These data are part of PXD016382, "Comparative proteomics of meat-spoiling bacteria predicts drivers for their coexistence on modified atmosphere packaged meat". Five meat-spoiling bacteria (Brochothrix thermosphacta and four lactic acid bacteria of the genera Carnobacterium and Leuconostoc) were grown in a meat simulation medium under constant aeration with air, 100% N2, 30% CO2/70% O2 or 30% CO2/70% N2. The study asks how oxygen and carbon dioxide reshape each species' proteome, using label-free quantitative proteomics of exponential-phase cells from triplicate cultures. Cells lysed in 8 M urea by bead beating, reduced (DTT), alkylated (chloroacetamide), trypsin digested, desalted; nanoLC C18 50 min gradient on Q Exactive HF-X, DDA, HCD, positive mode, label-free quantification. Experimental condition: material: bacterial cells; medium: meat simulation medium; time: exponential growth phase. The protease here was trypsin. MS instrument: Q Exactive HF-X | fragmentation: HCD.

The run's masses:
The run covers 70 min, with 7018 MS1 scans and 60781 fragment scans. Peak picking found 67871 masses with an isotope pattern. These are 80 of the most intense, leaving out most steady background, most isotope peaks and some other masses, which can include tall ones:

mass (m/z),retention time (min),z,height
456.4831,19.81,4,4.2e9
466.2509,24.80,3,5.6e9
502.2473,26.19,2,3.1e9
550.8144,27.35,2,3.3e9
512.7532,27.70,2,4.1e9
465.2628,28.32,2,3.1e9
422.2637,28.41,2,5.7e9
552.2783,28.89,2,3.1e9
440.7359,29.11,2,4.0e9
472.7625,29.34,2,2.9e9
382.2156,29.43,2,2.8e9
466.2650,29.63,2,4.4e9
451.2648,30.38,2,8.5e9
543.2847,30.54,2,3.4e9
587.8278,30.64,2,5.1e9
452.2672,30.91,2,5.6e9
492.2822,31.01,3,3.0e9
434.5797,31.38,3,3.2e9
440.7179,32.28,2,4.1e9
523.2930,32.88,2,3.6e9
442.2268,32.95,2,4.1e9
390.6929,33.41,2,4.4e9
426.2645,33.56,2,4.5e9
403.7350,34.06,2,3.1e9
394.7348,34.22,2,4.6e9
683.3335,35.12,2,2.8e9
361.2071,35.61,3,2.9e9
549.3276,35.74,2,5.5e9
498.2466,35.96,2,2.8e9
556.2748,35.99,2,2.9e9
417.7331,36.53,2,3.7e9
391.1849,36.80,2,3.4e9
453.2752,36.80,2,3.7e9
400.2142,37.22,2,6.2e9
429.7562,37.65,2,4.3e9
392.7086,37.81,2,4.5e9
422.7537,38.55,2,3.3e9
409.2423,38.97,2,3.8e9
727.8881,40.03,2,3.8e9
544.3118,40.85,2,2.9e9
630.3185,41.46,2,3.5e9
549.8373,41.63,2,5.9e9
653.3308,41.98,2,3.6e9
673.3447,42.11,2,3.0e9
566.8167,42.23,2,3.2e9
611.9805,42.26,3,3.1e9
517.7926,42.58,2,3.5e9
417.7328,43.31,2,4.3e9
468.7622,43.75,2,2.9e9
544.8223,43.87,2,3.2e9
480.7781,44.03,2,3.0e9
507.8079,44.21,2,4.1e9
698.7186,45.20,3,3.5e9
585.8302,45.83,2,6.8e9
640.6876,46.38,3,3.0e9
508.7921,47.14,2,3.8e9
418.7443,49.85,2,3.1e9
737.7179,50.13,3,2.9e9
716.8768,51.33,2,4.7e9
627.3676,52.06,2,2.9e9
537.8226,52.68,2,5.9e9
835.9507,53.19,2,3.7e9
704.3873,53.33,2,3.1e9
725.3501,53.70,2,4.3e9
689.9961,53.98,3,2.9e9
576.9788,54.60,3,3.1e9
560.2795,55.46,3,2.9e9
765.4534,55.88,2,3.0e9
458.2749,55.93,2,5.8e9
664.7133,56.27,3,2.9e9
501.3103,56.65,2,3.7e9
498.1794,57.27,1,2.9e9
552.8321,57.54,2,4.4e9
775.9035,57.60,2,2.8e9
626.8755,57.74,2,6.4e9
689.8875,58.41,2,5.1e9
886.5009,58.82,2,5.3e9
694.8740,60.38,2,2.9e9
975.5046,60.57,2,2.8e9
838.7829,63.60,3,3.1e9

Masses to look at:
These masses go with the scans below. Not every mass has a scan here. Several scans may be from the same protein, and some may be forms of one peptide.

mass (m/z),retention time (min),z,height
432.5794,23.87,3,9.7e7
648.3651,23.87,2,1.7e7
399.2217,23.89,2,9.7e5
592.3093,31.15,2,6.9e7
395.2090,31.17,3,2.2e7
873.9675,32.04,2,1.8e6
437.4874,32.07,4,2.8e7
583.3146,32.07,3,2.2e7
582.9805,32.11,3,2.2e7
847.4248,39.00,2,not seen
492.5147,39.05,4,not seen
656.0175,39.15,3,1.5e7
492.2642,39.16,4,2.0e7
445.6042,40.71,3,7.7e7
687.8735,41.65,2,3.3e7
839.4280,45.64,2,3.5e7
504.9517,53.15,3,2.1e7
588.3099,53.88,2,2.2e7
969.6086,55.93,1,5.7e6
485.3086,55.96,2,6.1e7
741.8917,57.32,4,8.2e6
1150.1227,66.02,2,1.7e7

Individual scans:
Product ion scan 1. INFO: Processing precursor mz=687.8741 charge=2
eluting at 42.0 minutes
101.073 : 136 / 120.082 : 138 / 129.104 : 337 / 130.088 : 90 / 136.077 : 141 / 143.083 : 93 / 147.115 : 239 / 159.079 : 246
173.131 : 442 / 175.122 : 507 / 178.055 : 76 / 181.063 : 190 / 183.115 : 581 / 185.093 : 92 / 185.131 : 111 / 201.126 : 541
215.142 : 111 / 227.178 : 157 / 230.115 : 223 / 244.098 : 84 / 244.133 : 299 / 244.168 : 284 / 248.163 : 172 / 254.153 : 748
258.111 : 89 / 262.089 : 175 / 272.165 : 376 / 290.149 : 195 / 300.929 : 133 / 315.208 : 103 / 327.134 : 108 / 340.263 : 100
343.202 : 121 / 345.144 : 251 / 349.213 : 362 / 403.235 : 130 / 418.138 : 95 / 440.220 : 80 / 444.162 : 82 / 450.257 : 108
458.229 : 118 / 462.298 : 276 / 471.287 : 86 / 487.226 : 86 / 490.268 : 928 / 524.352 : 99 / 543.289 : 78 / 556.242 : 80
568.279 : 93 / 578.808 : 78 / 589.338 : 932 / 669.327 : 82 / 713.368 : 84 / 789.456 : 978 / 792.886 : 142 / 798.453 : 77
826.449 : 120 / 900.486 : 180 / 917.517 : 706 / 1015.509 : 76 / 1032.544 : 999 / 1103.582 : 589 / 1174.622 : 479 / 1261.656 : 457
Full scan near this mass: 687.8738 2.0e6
Explained peaks: [(175.122, "y1 +R"), (290.149, "y2 +D"), (403.235, "y3 +I"), (490.268, "y4 +S"), (589.338, "y5 +V"), (789.456, "y7 +TV"), (917.517, "y8 +Q"), (1032.544, "y9 +D"), (1103.582, "y10 +A"), (1174.622, "y11 +A"), (1261.656, "y12 +S"), (201.126, "b2 +IS"), (272.165, "b3 +A"), (343.202, "b4 +A"), (458.229, "b5 +D"), (900.486, "y8-NH3"), (450.257, "y8-H2O++"), (1015.509, "y9-NH3"), (543.289, "y10-H2O++"), (578.808, "y11-H2O++"), (183.115, "b2-H2O"), (254.153, "b3-H2O"), (440.220, "b5-H2O"), (568.279, "b6-H2O"), (669.327, "b7-H2O"), (173.131, "a2"), (244.168, "a3"), (315.208, "a4"), (143.083, "internal AA"), (159.079, "internal SA"), (230.115, "internal QT"), (244.098, "internal DQ"), (258.111, "internal AAD"), (327.134, "internal DQT-H2O"), (345.144, "internal DQT"), (101.073, "immonium Q")]
Best hit: ISAADQTVVSIDR
Assignment confidence: near certain
Next best: -
From: Methionyl-tRNA formyltransferase (fmt, A0AB35FYJ5)

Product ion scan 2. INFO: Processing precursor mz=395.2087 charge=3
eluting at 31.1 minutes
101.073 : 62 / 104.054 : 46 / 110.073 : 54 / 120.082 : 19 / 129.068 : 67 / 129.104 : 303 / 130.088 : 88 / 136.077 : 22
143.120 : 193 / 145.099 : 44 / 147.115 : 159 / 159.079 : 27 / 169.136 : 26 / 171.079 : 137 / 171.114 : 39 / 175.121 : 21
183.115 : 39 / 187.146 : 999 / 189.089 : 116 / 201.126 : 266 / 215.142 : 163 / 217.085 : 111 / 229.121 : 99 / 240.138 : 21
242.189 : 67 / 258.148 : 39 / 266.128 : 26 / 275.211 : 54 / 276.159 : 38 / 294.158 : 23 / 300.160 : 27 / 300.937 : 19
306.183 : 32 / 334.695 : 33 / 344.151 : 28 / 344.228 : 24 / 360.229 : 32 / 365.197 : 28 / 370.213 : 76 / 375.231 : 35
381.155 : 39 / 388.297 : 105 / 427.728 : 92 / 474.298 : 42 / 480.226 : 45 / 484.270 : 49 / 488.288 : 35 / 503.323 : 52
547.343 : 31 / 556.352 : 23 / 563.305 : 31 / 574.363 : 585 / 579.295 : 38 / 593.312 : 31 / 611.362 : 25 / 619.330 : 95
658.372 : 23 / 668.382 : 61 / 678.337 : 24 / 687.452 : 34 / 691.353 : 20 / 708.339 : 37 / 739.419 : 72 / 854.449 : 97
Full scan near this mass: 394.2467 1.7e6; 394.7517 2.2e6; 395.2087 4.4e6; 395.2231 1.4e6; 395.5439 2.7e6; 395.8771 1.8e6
Explained peaks: [(147.115, "y1 +K"), (276.159, "y2 +E"), (375.231, "y3 +V"), (474.298, "y4 +V"), (611.362, "y5 +H"), (306.183, "y5++"), (668.382, "y6 +G"), (334.695, "y6++"), (739.419, "y7 +A"), (370.213, "y7++"), (854.449, "y8 +D"), (427.728, "y8++"), (484.270, "y9++ +L"), (217.085, "b2 +TD"), (129.104, "y1-H2O"), (130.088, "y1-NH3"), (258.148, "y2-H2O"), (189.089, "a2"), (266.128, "internal AGH"), (294.158, "internal GHV"), (300.160, "internal LDA"), (344.151, "internal DLD"), (365.197, "internal AGHV"), (381.155, "internal DAGH"), (110.073, "immonium H")]
Best hit: TDLDAGHVVEK
Assignment confidence: near certain
Next best: -
From: Methionyl-tRNA formyltransferase (fmt, A0AB35FYJ5)

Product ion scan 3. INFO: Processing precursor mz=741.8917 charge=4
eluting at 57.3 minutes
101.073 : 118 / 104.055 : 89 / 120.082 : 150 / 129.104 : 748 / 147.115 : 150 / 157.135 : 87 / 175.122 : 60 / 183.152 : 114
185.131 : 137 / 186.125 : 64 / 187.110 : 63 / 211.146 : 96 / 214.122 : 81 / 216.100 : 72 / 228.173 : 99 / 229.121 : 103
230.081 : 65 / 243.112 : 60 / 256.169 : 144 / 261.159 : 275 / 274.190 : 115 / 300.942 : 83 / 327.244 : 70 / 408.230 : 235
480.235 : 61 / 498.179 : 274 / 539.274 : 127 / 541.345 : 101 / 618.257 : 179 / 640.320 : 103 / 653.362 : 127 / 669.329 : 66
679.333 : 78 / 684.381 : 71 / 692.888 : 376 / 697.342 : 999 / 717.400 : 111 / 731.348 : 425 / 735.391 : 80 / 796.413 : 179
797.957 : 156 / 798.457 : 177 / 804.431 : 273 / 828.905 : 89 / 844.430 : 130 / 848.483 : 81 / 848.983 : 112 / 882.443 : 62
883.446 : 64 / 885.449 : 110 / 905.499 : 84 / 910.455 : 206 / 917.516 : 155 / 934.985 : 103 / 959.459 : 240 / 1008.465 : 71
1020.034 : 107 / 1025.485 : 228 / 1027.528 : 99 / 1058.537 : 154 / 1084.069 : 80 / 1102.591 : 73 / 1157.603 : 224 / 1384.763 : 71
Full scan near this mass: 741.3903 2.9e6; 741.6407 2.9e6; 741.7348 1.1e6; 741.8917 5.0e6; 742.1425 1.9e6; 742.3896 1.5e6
Explained peaks: [(147.115, "y1 +K"), (261.159, "y2 +N"), (408.230, "y3 +F"), (539.274, "y4 +M"), (640.320, "y5 +T"), (697.342, "y6 +G"), (796.413, "y7 +V"), (910.455, "y8 +N"), (1025.485, "y9 +D"), (618.257, "b6"), (731.348, "b7 +I"), (844.430, "b8 +I"), (959.459, "b9 +D"), (480.235, "b9++"), (1058.537, "b10 +V"), (1157.603, "b11 +V"), (1384.763, "b13 +KV"), (692.888, "b13++"), (797.957, "b15++ +PI"), (848.483, "b16++ +T"), (905.499, "b17++ +N"), (1084.069, "b20++ +QDN"), (129.104, "y1-H2O"), (679.333, "y6-H2O"), (1008.465, "y9-NH3"), (183.152, "internal PI-CO"), (186.125, "internal NV-CO"), (211.146, "internal PI"), (214.122, "internal NV"), (216.100, "internal TN"), (228.173, "internal VK"), (229.121, "internal DI"), (230.081, "internal DN"), (243.112, "internal NQ"), (327.244, "internal VVK"), (669.329, "internal PITNQD"), (101.073, "immonium Q"), (104.055, "immonium M"), (120.082, "immonium F"), (798.457, "b15++ M+1"), (848.983, "b16++ M+1")]
Best hit: KMDAGDIIDVVKVPITNQDNVGTMFNK picked at isotope +2
Assignment confidence: near certain
Next best: -
From: Methionyl-tRNA formyltransferase (fmt, A0AB35FYJ5)

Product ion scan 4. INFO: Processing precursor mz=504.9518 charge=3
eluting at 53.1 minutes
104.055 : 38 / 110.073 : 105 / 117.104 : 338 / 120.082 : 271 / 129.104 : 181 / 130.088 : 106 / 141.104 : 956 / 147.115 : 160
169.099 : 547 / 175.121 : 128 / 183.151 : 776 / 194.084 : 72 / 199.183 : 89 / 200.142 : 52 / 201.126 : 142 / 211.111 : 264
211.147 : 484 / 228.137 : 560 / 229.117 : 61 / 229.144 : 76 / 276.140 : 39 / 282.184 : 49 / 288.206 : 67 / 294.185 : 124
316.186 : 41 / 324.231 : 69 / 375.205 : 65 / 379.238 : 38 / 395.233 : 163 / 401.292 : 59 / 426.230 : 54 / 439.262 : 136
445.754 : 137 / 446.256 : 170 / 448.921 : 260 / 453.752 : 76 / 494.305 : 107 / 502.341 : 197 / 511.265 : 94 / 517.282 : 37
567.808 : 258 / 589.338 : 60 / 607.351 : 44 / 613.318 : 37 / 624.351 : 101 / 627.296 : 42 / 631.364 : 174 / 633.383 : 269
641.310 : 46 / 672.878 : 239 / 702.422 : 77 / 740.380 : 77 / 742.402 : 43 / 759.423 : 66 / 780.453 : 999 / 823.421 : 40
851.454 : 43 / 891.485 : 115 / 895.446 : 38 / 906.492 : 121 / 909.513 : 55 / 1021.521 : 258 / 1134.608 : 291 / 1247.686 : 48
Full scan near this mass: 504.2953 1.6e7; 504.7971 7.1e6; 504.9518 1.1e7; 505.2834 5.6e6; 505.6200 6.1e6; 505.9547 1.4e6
Explained peaks: [(147.115, "y1 +K"), (294.185, "y2 +F"), (395.233, "y3 +T"), (494.305, "y4 +V"), (631.364, "y5 +H"), (316.186, "y5++"), (759.423, "y6 +Q"), (906.492, "y7 +F"), (453.752, "y7++"), (1021.521, "y8 +D"), (511.265, "y8++"), (1134.608, "y9 +I"), (567.808, "y9++"), (1247.686, "y10 +I"), (624.351, "y10++"), (672.878, "y11++ +P"), (448.921, "y11+++"), (169.099, "b2 +PA"), (379.238, "b4 +PI"), (607.351, "b6 +ID"), (129.104, "y1-H2O"), (130.088, "y1-NH3"), (742.402, "y6-NH3"), (589.338, "b6-H2O"), (141.104, "a2"), (183.151, "internal PI-CO"), (201.126, "internal VT"), (211.147, "internal PI"), (282.184, "internal API"), (324.231, "internal PII"), (439.262, "internal PIID"), (110.073, "immonium H"), (120.082, "immonium F")]
Best hit: PAPIIDFQHVTFK
Assignment confidence: near certain
Next best: -
From: ABC transporter ATP-binding protein (KII88_08365, A0AB35G127)
Likely also present: VQFMTIIR, 2+, precursor 504.30. Ions: y1 175.121, b2 228.137, y2 288.206, b3 375.205, y3 401.292, y4 502.341, y5 633.383, y6 780.453

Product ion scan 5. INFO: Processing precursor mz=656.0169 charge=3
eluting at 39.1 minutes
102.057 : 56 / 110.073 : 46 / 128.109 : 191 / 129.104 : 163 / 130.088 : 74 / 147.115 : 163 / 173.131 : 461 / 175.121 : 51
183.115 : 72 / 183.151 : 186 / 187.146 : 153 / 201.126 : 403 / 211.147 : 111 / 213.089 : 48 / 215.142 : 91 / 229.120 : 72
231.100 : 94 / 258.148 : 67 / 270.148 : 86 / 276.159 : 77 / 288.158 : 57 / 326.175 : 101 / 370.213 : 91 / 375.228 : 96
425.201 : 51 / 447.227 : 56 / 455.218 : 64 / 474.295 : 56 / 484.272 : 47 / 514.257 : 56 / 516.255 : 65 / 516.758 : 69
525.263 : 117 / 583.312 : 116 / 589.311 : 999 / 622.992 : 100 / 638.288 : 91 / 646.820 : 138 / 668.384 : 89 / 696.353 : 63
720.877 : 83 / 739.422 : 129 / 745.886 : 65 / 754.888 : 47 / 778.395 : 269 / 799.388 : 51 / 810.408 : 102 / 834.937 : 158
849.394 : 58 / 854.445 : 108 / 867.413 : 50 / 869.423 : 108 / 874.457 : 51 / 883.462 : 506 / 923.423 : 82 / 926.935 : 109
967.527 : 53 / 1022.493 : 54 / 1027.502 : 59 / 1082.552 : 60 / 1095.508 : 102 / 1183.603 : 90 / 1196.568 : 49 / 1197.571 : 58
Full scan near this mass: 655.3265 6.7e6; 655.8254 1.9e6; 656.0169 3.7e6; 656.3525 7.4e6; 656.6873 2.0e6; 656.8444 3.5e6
Compared with scan 2, this peptide measures about 782.42 Da heavier. Shared peaks include scan 2's y2, y3, y4, y6, y7, y7++, y8 and y9++.
Explained peaks: [(147.115, "y1 +K"), (276.159, "y2 +E"), (375.228, "y3 +V"), (474.295, "y4 +V"), (668.384, "y6 +GH"), (739.422, "y7 +A"), (370.213, "y7++"), (854.445, "y8 +D"), (967.527, "y9 +L"), (484.272, "y9++"), (1082.552, "y10 +D"), (1183.603, "y11 +T"), (720.877, "y13++ +EK"), (778.395, "y14++ +D"), (834.937, "y15++ +L"), (883.462, "y16++ +P"), (589.311, "y16+++"), (622.992, "y17+++ +T"), (201.126, "b2 +VT"), (129.104, "y1-H2O"), (130.088, "y1-NH3"), (258.148, "y2-H2O"), (326.175, "y6-NH3++"), (583.312, "y11-H2O++"), (874.457, "y16-H2O++"), (183.115, "b2-H2O"), (173.131, "a2"), (183.151, "internal PL-CO"), (211.147, "internal PL"), (229.120, "internal LD"), (455.218, "internal PLDE"), (102.057, "immonium E"), (110.073, "immonium H")]
Best hit: VTPLDEKTDLDAGHVVEK
Assignment confidence: near certain
Next best: -
From: Methionyl-tRNA formyltransferase (fmt, A0AB35FYJ5)

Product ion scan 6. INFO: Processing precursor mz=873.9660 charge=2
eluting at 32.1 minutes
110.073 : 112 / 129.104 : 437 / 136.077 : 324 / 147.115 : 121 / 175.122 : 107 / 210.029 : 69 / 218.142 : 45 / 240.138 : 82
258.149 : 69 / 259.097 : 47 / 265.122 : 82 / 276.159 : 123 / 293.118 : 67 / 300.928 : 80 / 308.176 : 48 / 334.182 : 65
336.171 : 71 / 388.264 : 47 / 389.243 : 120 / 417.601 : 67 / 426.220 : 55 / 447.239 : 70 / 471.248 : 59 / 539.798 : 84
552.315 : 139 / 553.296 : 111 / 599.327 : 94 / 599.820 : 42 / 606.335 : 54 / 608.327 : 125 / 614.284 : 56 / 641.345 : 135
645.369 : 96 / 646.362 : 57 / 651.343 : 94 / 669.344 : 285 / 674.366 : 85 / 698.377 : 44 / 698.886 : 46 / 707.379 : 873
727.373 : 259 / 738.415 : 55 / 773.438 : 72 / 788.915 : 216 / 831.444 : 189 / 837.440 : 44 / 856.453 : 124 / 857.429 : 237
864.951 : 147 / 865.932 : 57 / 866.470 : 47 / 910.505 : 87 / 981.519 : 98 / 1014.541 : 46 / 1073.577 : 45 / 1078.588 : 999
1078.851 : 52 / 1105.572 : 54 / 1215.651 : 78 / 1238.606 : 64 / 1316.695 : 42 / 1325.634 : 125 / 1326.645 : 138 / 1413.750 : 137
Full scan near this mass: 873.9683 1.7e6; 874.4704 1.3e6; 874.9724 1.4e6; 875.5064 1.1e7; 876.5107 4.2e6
Explained peaks: [(175.122, "y1 +R"), (447.239, "y4 +SGQ"), (674.366, "y6 +QV"), (773.438, "y7 +V"), (910.505, "y8 +H"), (981.519, "y9 +A"), (1078.588, "y10 +P"), (539.798, "y10++"), (1215.651, "y11 +H"), (608.327, "y11++"), (1316.695, "y12 +T"), (1413.750, "y13 +P"), (707.379, "y13++"), (788.915, "y14++ +Y"), (334.182, "b3 +GLY"), (669.344, "b6 +PTH"), (837.440, "b8 +PA"), (1073.577, "b10 +HV"), (599.327, "y11-H2O++"), (599.820, "y11-NH3++"), (698.377, "y13-H2O++"), (651.343, "b6-H2O"), (641.345, "a6"), (864.951, "prec-H2O++"), (308.176, "internal AHV"), (336.171, "internal PTH"), (110.073, "immonium H"), (136.077, "immonium Y")]
Best hit: GLYPTHPAHVQVSGQR
Assignment confidence: near certain
Next best: -
From: Methionyl-tRNA formyltransferase (fmt, A0AB35FYJ5)

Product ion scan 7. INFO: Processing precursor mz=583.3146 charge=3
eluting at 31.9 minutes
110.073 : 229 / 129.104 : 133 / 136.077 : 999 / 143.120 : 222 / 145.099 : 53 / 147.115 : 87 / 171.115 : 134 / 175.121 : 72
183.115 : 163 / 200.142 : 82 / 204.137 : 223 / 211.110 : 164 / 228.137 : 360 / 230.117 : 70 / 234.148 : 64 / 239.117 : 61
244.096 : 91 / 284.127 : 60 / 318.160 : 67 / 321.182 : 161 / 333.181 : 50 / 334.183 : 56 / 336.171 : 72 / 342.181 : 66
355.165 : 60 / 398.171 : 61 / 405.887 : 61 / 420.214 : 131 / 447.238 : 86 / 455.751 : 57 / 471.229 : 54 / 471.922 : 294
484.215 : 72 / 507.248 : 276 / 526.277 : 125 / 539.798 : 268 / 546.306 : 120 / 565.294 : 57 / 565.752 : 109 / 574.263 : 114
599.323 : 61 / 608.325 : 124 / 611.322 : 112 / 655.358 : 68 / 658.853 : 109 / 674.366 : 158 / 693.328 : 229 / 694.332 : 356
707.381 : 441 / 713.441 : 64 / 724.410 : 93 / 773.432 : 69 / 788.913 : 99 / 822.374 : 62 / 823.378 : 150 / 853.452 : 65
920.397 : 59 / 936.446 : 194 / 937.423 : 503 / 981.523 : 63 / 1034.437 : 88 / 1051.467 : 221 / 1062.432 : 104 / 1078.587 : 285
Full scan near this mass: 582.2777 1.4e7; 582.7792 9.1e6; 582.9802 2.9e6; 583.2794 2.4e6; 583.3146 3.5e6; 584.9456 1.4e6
Explained peaks: [(175.121, "y1 +R"), (447.238, "y4 +SGQ"), (546.306, "y5 +V"), (674.366, "y6 +Q"), (773.432, "y7 +V"), (455.751, "y8++ +H"), (1078.587, "y10 +PA"), (539.798, "y10++"), (608.325, "y11++ +H"), (658.853, "y12++ +T"), (707.381, "y13++ +P"), (471.922, "y13+++"), (788.913, "y14++ +Y"), (526.277, "y14+++"), (171.115, "b2 +GL"), (334.183, "b3 +Y"), (599.323, "y11-H2O++"), (143.120, "a2"), (318.160, "internal PTH-H2O"), (336.171, "internal PTH"), (110.073, "immonium H"), (136.077, "immonium Y")]
Best hit: GLYPTHPAHVQVSGQR picked at isotope +1
Assignment confidence: near certain
Next best: -
From: Methionyl-tRNA formyltransferase (fmt, A0AB35FYJ5)

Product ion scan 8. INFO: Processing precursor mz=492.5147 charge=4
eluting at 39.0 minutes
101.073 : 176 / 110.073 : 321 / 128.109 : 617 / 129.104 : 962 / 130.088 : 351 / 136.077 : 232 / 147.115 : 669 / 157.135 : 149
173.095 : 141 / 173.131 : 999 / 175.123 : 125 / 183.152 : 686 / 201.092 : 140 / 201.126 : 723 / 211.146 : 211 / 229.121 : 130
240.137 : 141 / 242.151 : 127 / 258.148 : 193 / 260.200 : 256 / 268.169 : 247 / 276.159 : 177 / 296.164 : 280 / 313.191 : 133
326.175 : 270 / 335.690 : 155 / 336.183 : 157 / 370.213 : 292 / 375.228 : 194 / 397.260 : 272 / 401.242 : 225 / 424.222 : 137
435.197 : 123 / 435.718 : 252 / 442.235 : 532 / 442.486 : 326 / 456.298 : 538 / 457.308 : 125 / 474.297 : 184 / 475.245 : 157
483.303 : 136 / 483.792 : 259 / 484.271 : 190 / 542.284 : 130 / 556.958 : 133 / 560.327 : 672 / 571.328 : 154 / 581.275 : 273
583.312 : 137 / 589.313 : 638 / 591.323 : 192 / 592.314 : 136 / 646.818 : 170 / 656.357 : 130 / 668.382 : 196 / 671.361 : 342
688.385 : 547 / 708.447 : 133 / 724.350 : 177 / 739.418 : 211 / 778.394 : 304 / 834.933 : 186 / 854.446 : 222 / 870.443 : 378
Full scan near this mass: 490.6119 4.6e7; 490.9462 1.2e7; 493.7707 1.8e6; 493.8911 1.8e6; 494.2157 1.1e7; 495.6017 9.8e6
Explained peaks: [(147.115, "y1 +K"), (276.159, "y2 +E"), (375.228, "y3 +V"), (474.297, "y4 +V"), (668.382, "y6 +GH"), (739.418, "y7 +A"), (370.213, "y7++"), (854.446, "y8 +D"), (484.271, "y9++ +L"), (592.314, "y11++ +TD"), (656.357, "y12++ +K"), (778.394, "y14++ +DE"), (834.933, "y15++ +L"), (556.958, "y15+++"), (589.313, "y16+++ +P"), (442.235, "y16++++"), (201.126, "b2 +VT"), (129.104, "y1-H2O"), (130.088, "y1-NH3"), (258.148, "y2-H2O"), (173.131, "a2"), (326.175, "internal PLD"), (583.312, "internal PLDEK"), (110.073, "immonium H"), (442.486, "y16++++ M+1")]
Best hit: VTPLDEKTDLDAGHVVEK picked at isotope +1
Assignment confidence: near certain
Next best: -
From: Methionyl-tRNA formyltransferase (fmt, A0AB35FYJ5)

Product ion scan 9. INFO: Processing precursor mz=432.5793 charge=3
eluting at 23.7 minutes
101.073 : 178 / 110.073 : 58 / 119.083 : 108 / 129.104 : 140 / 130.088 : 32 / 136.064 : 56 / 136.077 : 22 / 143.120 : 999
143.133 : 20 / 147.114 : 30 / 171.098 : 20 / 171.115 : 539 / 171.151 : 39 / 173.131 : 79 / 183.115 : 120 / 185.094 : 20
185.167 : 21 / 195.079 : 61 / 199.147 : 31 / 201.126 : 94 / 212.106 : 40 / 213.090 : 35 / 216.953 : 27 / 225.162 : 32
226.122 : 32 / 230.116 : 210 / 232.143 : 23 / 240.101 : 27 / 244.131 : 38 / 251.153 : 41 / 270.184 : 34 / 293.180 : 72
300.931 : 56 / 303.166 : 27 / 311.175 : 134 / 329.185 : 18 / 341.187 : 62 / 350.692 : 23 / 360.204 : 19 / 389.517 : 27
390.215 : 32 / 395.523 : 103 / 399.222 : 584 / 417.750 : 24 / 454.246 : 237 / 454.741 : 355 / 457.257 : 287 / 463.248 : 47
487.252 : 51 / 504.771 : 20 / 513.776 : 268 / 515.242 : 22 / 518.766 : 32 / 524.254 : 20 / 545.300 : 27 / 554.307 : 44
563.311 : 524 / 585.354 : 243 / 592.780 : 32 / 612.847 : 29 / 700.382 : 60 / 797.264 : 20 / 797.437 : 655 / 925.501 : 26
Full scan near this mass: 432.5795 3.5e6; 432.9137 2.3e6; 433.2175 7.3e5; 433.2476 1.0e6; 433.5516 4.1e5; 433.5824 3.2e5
Explained peaks: [(232.143, "y2 +GR"), (360.204, "y3 +Q"), (457.257, "y4 +P"), (585.354, "y5 +K"), (293.180, "y5++"), (700.382, "y6 +D"), (350.692, "y6++"), (797.437, "y7 +P"), (399.222, "y7++"), (925.501, "y8 +Q"), (463.248, "y8++"), (513.776, "y9++ +T"), (563.311, "y10++ +V"), (612.847, "y11++ +V"), (171.115, "b2 +AV"), (270.184, "b3 +V"), (390.215, "y7-H2O++"), (454.246, "y8-H2O++"), (454.741, "y8-NH3++"), (504.771, "y9-H2O++"), (554.307, "y10-H2O++"), (143.120, "a2"), (171.151, "internal VV-CO"), (173.131, "internal VT-CO"), (183.115, "internal VT-H2O"), (185.094, "internal PD-CO"), (199.147, "internal VV"), (201.126, "internal VT"), (212.106, "internal TQ-H2O"), (213.090, "internal PD"), (226.122, "internal QP"), (230.116, "internal TQ"), (244.131, "internal DK"), (311.175, "internal VTQ-H2O"), (329.185, "internal VTQ"), (341.187, "internal PDK"), (101.073, "immonium Q")]
Best hit: AVVTQPDKPQGR
Assignment confidence: near certain
Next best: -
From: Methionyl-tRNA formyltransferase (fmt, A0AB35FYJ5)

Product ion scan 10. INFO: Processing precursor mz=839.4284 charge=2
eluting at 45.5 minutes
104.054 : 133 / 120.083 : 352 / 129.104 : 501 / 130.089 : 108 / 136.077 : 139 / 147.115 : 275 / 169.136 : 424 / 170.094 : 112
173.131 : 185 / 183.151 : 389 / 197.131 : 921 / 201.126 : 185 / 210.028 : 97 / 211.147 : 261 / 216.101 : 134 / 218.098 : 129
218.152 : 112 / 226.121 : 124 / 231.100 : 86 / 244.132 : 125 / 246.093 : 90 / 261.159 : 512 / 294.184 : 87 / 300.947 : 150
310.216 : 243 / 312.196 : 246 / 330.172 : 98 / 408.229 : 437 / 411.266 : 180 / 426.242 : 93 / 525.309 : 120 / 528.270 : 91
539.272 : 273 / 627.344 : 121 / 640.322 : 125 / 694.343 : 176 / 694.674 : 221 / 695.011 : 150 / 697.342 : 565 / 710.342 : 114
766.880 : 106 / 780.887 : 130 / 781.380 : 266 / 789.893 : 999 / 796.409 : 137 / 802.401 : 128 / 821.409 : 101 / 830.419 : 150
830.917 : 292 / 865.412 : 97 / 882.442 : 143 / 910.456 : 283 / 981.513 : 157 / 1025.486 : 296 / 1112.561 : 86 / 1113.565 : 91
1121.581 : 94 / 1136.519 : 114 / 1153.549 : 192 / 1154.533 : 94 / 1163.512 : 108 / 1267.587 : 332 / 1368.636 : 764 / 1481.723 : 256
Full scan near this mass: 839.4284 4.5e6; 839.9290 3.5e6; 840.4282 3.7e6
Explained peaks: [(147.115, "y1 +K"), (261.159, "y2 +N"), (408.229, "y3 +F"), (539.272, "y4 +M"), (640.322, "y5 +T"), (697.342, "y6 +G"), (796.409, "y7 +V"), (910.456, "y8 +N"), (1025.486, "y9 +D"), (1153.549, "y10 +Q"), (1267.587, "y11 +N"), (1368.636, "y12 +T"), (1481.723, "y13 +I"), (789.893, "y14++ +P"), (197.131, "b2 +VP"), (310.216, "b3 +I"), (411.266, "b4 +T"), (525.309, "b5 +N"), (882.442, "b8 +QDN"), (981.513, "b9 +V"), (129.104, "y1-H2O"), (130.089, "y1-NH3"), (244.132, "y2-NH3"), (1136.519, "y10-NH3"), (780.887, "y14-H2O++"), (781.380, "y14-NH3++"), (865.412, "b8-NH3"), (1121.581, "b11-H2O"), (169.136, "a2"), (830.419, "prec-H2O++"), (830.917, "prec-NH3++"), (183.151, "internal PI-CO"), (211.147, "internal PI"), (216.101, "internal TN"), (294.184, "internal PIT-H2O"), (312.196, "internal PIT"), (426.242, "internal PITN"), (104.054, "immonium M"), (120.083, "immonium F")]
Best hit: VPITNQDNVGTMFNK
Assignment confidence: near certain
Next best: -
From: Methionyl-tRNA formyltransferase (fmt, A0AB35FYJ5)

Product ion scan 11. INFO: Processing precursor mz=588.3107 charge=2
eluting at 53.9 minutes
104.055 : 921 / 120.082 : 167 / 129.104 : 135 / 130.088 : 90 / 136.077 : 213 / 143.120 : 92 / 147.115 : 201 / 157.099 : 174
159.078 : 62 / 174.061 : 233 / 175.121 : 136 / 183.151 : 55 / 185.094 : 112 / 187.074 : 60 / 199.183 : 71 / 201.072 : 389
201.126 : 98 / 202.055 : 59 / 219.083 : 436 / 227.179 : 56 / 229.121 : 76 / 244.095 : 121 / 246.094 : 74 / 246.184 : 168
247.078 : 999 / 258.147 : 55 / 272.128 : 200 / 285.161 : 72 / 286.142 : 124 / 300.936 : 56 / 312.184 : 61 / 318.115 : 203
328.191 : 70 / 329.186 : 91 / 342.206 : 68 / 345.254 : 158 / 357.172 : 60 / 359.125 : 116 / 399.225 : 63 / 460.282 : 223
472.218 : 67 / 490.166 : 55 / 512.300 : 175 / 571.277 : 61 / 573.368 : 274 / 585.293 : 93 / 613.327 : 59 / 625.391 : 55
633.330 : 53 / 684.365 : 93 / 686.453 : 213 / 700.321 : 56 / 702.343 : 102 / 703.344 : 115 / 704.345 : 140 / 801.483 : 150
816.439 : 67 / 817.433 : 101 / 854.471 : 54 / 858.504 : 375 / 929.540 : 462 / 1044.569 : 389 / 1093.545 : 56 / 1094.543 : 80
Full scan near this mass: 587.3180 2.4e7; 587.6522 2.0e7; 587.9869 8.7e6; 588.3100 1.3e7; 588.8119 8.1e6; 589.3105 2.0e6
Explained peaks: [(147.115, "y1 +K"), (246.184, "y2 +V"), (345.254, "y3 +V"), (460.282, "y4 +D"), (573.368, "y5 +I"), (686.453, "y6 +I"), (801.483, "y7 +D"), (858.504, "y8 +G"), (929.540, "y9 +A"), (1044.569, "y10 +D"), (247.078, "b2 +MD"), (318.115, "b3 +A"), (490.166, "b5 +GD"), (129.104, "y1-H2O"), (130.088, "y1-NH3"), (219.083, "a2"), (159.078, "internal DA-CO"), (187.074, "internal DA"), (199.183, "internal II-CO"), (201.126, "internal DI-CO"), (227.179, "internal II"), (229.121, "internal DI"), (244.095, "internal DAG"), (286.142, "internal GDI"), (328.191, "internal IDV"), (342.206, "internal DII"), (359.125, "internal DAGD"), (104.055, "immonium M")]
Best hit: MDAGDIIDVVK
Assignment confidence: near certain
Next best: -
From: Methionyl-tRNA formyltransferase (fmt, A0AB35FYJ5)

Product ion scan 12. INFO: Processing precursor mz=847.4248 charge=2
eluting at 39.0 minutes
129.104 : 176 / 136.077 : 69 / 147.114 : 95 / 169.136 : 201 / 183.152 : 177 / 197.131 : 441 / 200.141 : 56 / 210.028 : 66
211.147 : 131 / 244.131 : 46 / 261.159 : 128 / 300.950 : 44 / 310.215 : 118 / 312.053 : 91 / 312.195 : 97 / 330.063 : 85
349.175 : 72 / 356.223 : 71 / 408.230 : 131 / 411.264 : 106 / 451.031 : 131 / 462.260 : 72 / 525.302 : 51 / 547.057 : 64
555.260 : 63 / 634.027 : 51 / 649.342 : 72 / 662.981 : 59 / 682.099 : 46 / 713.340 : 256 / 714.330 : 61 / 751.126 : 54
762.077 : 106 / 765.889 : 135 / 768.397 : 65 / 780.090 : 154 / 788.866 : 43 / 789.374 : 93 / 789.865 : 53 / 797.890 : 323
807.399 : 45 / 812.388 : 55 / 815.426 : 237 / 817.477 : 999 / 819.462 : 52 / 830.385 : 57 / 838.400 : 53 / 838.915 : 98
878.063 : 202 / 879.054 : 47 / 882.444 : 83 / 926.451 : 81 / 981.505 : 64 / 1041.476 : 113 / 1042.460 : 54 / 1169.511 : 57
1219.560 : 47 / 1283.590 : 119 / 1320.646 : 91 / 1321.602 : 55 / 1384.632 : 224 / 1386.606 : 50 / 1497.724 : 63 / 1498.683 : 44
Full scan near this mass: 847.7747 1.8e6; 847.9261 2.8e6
Compared with scan 10, the neutral mass is about 15.99 Da heavier. Recurring here: scan 10's b3, b4, b5, b8, b9, y1, y2 and y3. Shifted by that mass: that scan's y4 to 555.260, y6 to 713.340, y8 to 926.451, y9 to 1041.476, y11 to 1283.590.
Explained peaks: [(147.114, "y1 +K"), (261.159, "y2 +N"), (408.230, "y3 +F"), (555.260, "y4 +M(ox)"), (713.340, "y6 +GT"), (926.451, "y8 +NV"), (1041.476, "y9 +D"), (1283.590, "y11 +NQ"), (1384.632, "y12 +T"), (1497.724, "y13 +I"), (797.890, "y14++ +P"), (197.131, "b2 +VP"), (310.215, "b3 +I"), (411.264, "b4 +T"), (525.302, "b5 +N"), (768.397, "b7 +QD"), (882.444, "b8 +N"), (981.505, "b9 +V"), (129.104, "y1-H2O"), (244.131, "y2-NH3"), (649.342, "y6-CH4SO"), (765.889, "y14-CH4SO++"), (789.374, "y14-NH3++"), (169.136, "a2"), (815.426, "prec-CH4SO++"), (838.915, "prec-NH3++"), (183.152, "internal PI-CO"), (211.147, "internal PI"), (312.195, "internal PIT")]
Best hit: VPITNQDNVGTM(ox)FNK
Assignment confidence: near certain
Next best: -
From: Methionyl-tRNA formyltransferase (fmt, A0AB35FYJ5)

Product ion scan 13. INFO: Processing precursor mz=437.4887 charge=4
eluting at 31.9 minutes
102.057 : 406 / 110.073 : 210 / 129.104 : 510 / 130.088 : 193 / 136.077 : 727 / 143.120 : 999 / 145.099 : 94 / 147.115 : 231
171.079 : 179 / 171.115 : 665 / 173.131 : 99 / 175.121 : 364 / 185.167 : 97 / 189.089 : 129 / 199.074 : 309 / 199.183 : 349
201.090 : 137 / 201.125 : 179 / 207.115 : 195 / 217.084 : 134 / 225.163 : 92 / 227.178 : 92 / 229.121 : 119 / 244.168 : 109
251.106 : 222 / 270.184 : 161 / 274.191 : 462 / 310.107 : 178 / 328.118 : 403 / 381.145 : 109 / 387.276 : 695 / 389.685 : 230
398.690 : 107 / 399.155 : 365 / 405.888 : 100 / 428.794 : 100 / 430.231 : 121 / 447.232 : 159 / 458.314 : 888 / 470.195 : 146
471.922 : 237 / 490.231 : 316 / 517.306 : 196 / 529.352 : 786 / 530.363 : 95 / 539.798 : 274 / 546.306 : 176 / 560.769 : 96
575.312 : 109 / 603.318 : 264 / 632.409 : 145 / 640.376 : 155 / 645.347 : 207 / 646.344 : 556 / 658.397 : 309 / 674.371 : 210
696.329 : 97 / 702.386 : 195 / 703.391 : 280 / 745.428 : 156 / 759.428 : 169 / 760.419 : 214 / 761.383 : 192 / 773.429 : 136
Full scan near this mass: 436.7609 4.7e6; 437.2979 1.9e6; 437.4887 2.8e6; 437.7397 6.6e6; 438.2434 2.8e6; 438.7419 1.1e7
The same neutral mass as scan 6, in a different charge state and at about the same time. Recurring here: that scan's y1, y4, y6, y7 and y10++.
Explained peaks: [(175.121, "y1 +R"), (447.232, "y4 +SGQ"), (546.306, "y5 +V"), (674.371, "y6 +Q"), (773.429, "y7 +V"), (539.798, "y10++ +PAH"), (405.888, "y11+++ +H"), (471.922, "y13+++ +PT"), (171.115, "b2 +GL"), (143.120, "a2"), (110.073, "immonium H"), (136.077, "immonium Y")]
Best hit: GLYPTHPAHVQVSGQR
Assignment confidence: near certain
Next best: -
From: Methionyl-tRNA formyltransferase (fmt, A0AB35FYJ5)
Likely also present: ESEAALVR, 2+, precursor 437.74. Ions: b2 217.084, y2 274.191, y3 387.276, y4 458.314, y5 529.352, y6 658.397, y7 745.428

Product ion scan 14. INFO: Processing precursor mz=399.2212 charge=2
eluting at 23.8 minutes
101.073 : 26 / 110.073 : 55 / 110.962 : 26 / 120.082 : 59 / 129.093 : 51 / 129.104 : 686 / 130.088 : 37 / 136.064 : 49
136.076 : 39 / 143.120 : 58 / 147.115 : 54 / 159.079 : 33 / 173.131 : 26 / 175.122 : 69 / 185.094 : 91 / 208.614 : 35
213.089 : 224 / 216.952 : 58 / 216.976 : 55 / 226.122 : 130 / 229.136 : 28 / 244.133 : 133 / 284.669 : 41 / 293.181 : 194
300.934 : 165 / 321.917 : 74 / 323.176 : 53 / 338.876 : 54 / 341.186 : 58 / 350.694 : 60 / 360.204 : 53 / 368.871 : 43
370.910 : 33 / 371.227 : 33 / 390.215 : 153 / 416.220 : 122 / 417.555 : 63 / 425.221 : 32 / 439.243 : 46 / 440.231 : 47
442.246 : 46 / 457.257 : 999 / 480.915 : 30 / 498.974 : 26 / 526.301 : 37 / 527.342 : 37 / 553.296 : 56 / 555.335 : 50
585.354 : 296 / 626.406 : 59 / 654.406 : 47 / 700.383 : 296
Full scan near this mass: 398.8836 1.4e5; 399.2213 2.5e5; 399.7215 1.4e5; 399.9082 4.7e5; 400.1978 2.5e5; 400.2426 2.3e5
Compared with scan 9, this peptide measures about 498.29 Da lighter. The peaks in common include that scan's y3, y4, y5, y5++, y6 and y6++.
Explained peaks: [(175.122, "y1 +R"), (360.204, "y3 +QG"), (457.257, "y4 +P"), (585.354, "y5 +K"), (293.181, "y5++"), (700.383, "y6 +D"), (350.694, "y6++"), (213.089, "b2 +PD"), (341.186, "b3 +K"), (439.243, "y4-H2O"), (440.231, "y4-NH3"), (284.669, "y5-NH3++"), (323.176, "b3-H2O"), (185.094, "a2"), (390.215, "prec-H2O++"), (226.122, "internal PQ"), (244.133, "internal DK"), (101.073, "immonium Q")]
Best hit: PDKPQGR
Assignment confidence: near certain
Next best: -
From: Methionyl-tRNA formyltransferase (fmt, A0AB35FYJ5)

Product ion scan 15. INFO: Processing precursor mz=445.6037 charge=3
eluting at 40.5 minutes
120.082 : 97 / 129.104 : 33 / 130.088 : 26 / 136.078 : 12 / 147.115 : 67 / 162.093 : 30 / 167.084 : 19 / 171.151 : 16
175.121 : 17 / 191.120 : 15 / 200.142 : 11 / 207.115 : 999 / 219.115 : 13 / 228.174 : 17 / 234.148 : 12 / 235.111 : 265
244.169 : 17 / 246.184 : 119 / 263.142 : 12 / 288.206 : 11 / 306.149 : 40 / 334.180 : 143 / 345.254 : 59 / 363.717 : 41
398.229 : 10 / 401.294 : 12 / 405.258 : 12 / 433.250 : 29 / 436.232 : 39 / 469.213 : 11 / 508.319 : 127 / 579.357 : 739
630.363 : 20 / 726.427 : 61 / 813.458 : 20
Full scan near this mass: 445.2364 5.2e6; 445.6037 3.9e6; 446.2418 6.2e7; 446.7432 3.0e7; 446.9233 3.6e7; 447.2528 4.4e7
Explained peaks: [(147.115, "y1 +K"), (244.169, "y2 +P"), (129.104, "y1-H2O"), (130.088, "y1-NH3"), (228.174, "a3")]
Best hit: IAAVNTHASLLPK
Assignment confidence: toss-up
Next best: -
From: Methionyl-tRNA formyltransferase (fmt, A0AB35FYJ5), if the peptide is right

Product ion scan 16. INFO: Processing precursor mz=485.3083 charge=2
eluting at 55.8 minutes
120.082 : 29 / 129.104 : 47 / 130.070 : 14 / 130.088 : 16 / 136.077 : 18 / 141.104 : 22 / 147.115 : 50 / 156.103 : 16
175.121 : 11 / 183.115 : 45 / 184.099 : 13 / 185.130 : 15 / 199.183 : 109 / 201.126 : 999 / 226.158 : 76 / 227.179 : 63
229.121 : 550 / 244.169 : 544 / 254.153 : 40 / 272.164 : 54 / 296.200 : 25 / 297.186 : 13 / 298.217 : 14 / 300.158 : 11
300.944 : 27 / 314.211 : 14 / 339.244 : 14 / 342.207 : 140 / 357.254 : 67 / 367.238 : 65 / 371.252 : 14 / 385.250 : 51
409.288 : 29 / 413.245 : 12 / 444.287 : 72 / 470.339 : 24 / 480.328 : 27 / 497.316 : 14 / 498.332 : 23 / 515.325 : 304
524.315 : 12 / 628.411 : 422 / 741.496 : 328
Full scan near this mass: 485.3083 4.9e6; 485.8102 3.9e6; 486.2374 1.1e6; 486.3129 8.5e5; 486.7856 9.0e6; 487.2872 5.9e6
Explained peaks: [(147.115, "y1 +K"), (244.169, "y2 +P"), (357.254, "y3 +L"), (444.287, "y4 +S"), (515.325, "y5 +A"), (628.411, "y6 +L"), (741.496, "y7 +L"), (371.252, "y7++"), (229.121, "b2 +DL"), (342.207, "b3 +L"), (129.104, "y1-H2O"), (130.088, "y1-NH3"), (226.158, "y2-H2O"), (339.244, "y3-H2O"), (497.316, "y5-H2O"), (201.126, "a2"), (314.211, "a3"), (185.130, "internal LA"), (199.183, "internal LL-CO"), (227.179, "internal LL"), (254.153, "internal LAS-H2O"), (272.164, "internal LAS"), (298.217, "internal LLA"), (385.250, "internal LLAS")]
Best hit: DLLLASLPK
Assignment confidence: near certain
Next best: -
From: Methionyl-tRNA formyltransferase (fmt, A0AB35FYJ5)

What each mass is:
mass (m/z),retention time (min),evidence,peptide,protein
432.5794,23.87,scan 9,AVVTQPDKPQGR,fmt
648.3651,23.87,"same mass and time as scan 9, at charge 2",AVVTQPDKPQGR,fmt
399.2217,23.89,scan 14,PDKPQGR,fmt
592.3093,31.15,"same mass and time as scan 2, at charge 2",TDLDAGHVVEK,fmt
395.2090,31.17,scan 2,TDLDAGHVVEK,fmt
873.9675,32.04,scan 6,GLYPTHPAHVQVSGQR,fmt
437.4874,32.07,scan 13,GLYPTHPAHVQVSGQR,fmt
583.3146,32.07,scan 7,GLYPTHPAHVQVSGQR picked at isotope +1,fmt
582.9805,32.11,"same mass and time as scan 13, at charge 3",GLYPTHPAHVQVSGQR,fmt
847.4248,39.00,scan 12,VPITNQDNVGTM(ox)FNK,fmt
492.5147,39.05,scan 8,VTPLDEKTDLDAGHVVEK picked at isotope +1,fmt
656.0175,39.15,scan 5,VTPLDEKTDLDAGHVVEK,fmt
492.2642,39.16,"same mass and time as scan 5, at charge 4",VTPLDEKTDLDAGHVVEK,fmt
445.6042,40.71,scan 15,IAAVNTHASLLPK (uncertain),"fmt, if the peptide is right"
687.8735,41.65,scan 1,ISAADQTVVSIDR,fmt
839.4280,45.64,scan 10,VPITNQDNVGTMFNK,fmt
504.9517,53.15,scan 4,PAPIIDFQHVTFK,ABC transporter ATP-binding protein (A0AB35G127)
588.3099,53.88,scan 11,MDAGDIIDVVK,fmt
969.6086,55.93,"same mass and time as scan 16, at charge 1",DLLLASLPK,fmt
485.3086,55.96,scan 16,DLLLASLPK,fmt
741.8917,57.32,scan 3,KMDAGDIIDVVKVPITNQDNVGTMFNK picked at isotope +2,fmt
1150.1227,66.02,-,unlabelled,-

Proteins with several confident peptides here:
- Scans 1, 2, 3, 5, 6, 7, 8, 9, 10, 11, 12, 13, 14 and 16: 10 peptides of Methionyl-tRNA formyltransferase (fmt, A0AB35FYJ5). These scans cover residues 31-42, 144-170, 177-185, 230-245, 251-268 and 275-287 of its 322 residues. Scan 15 may belong here too.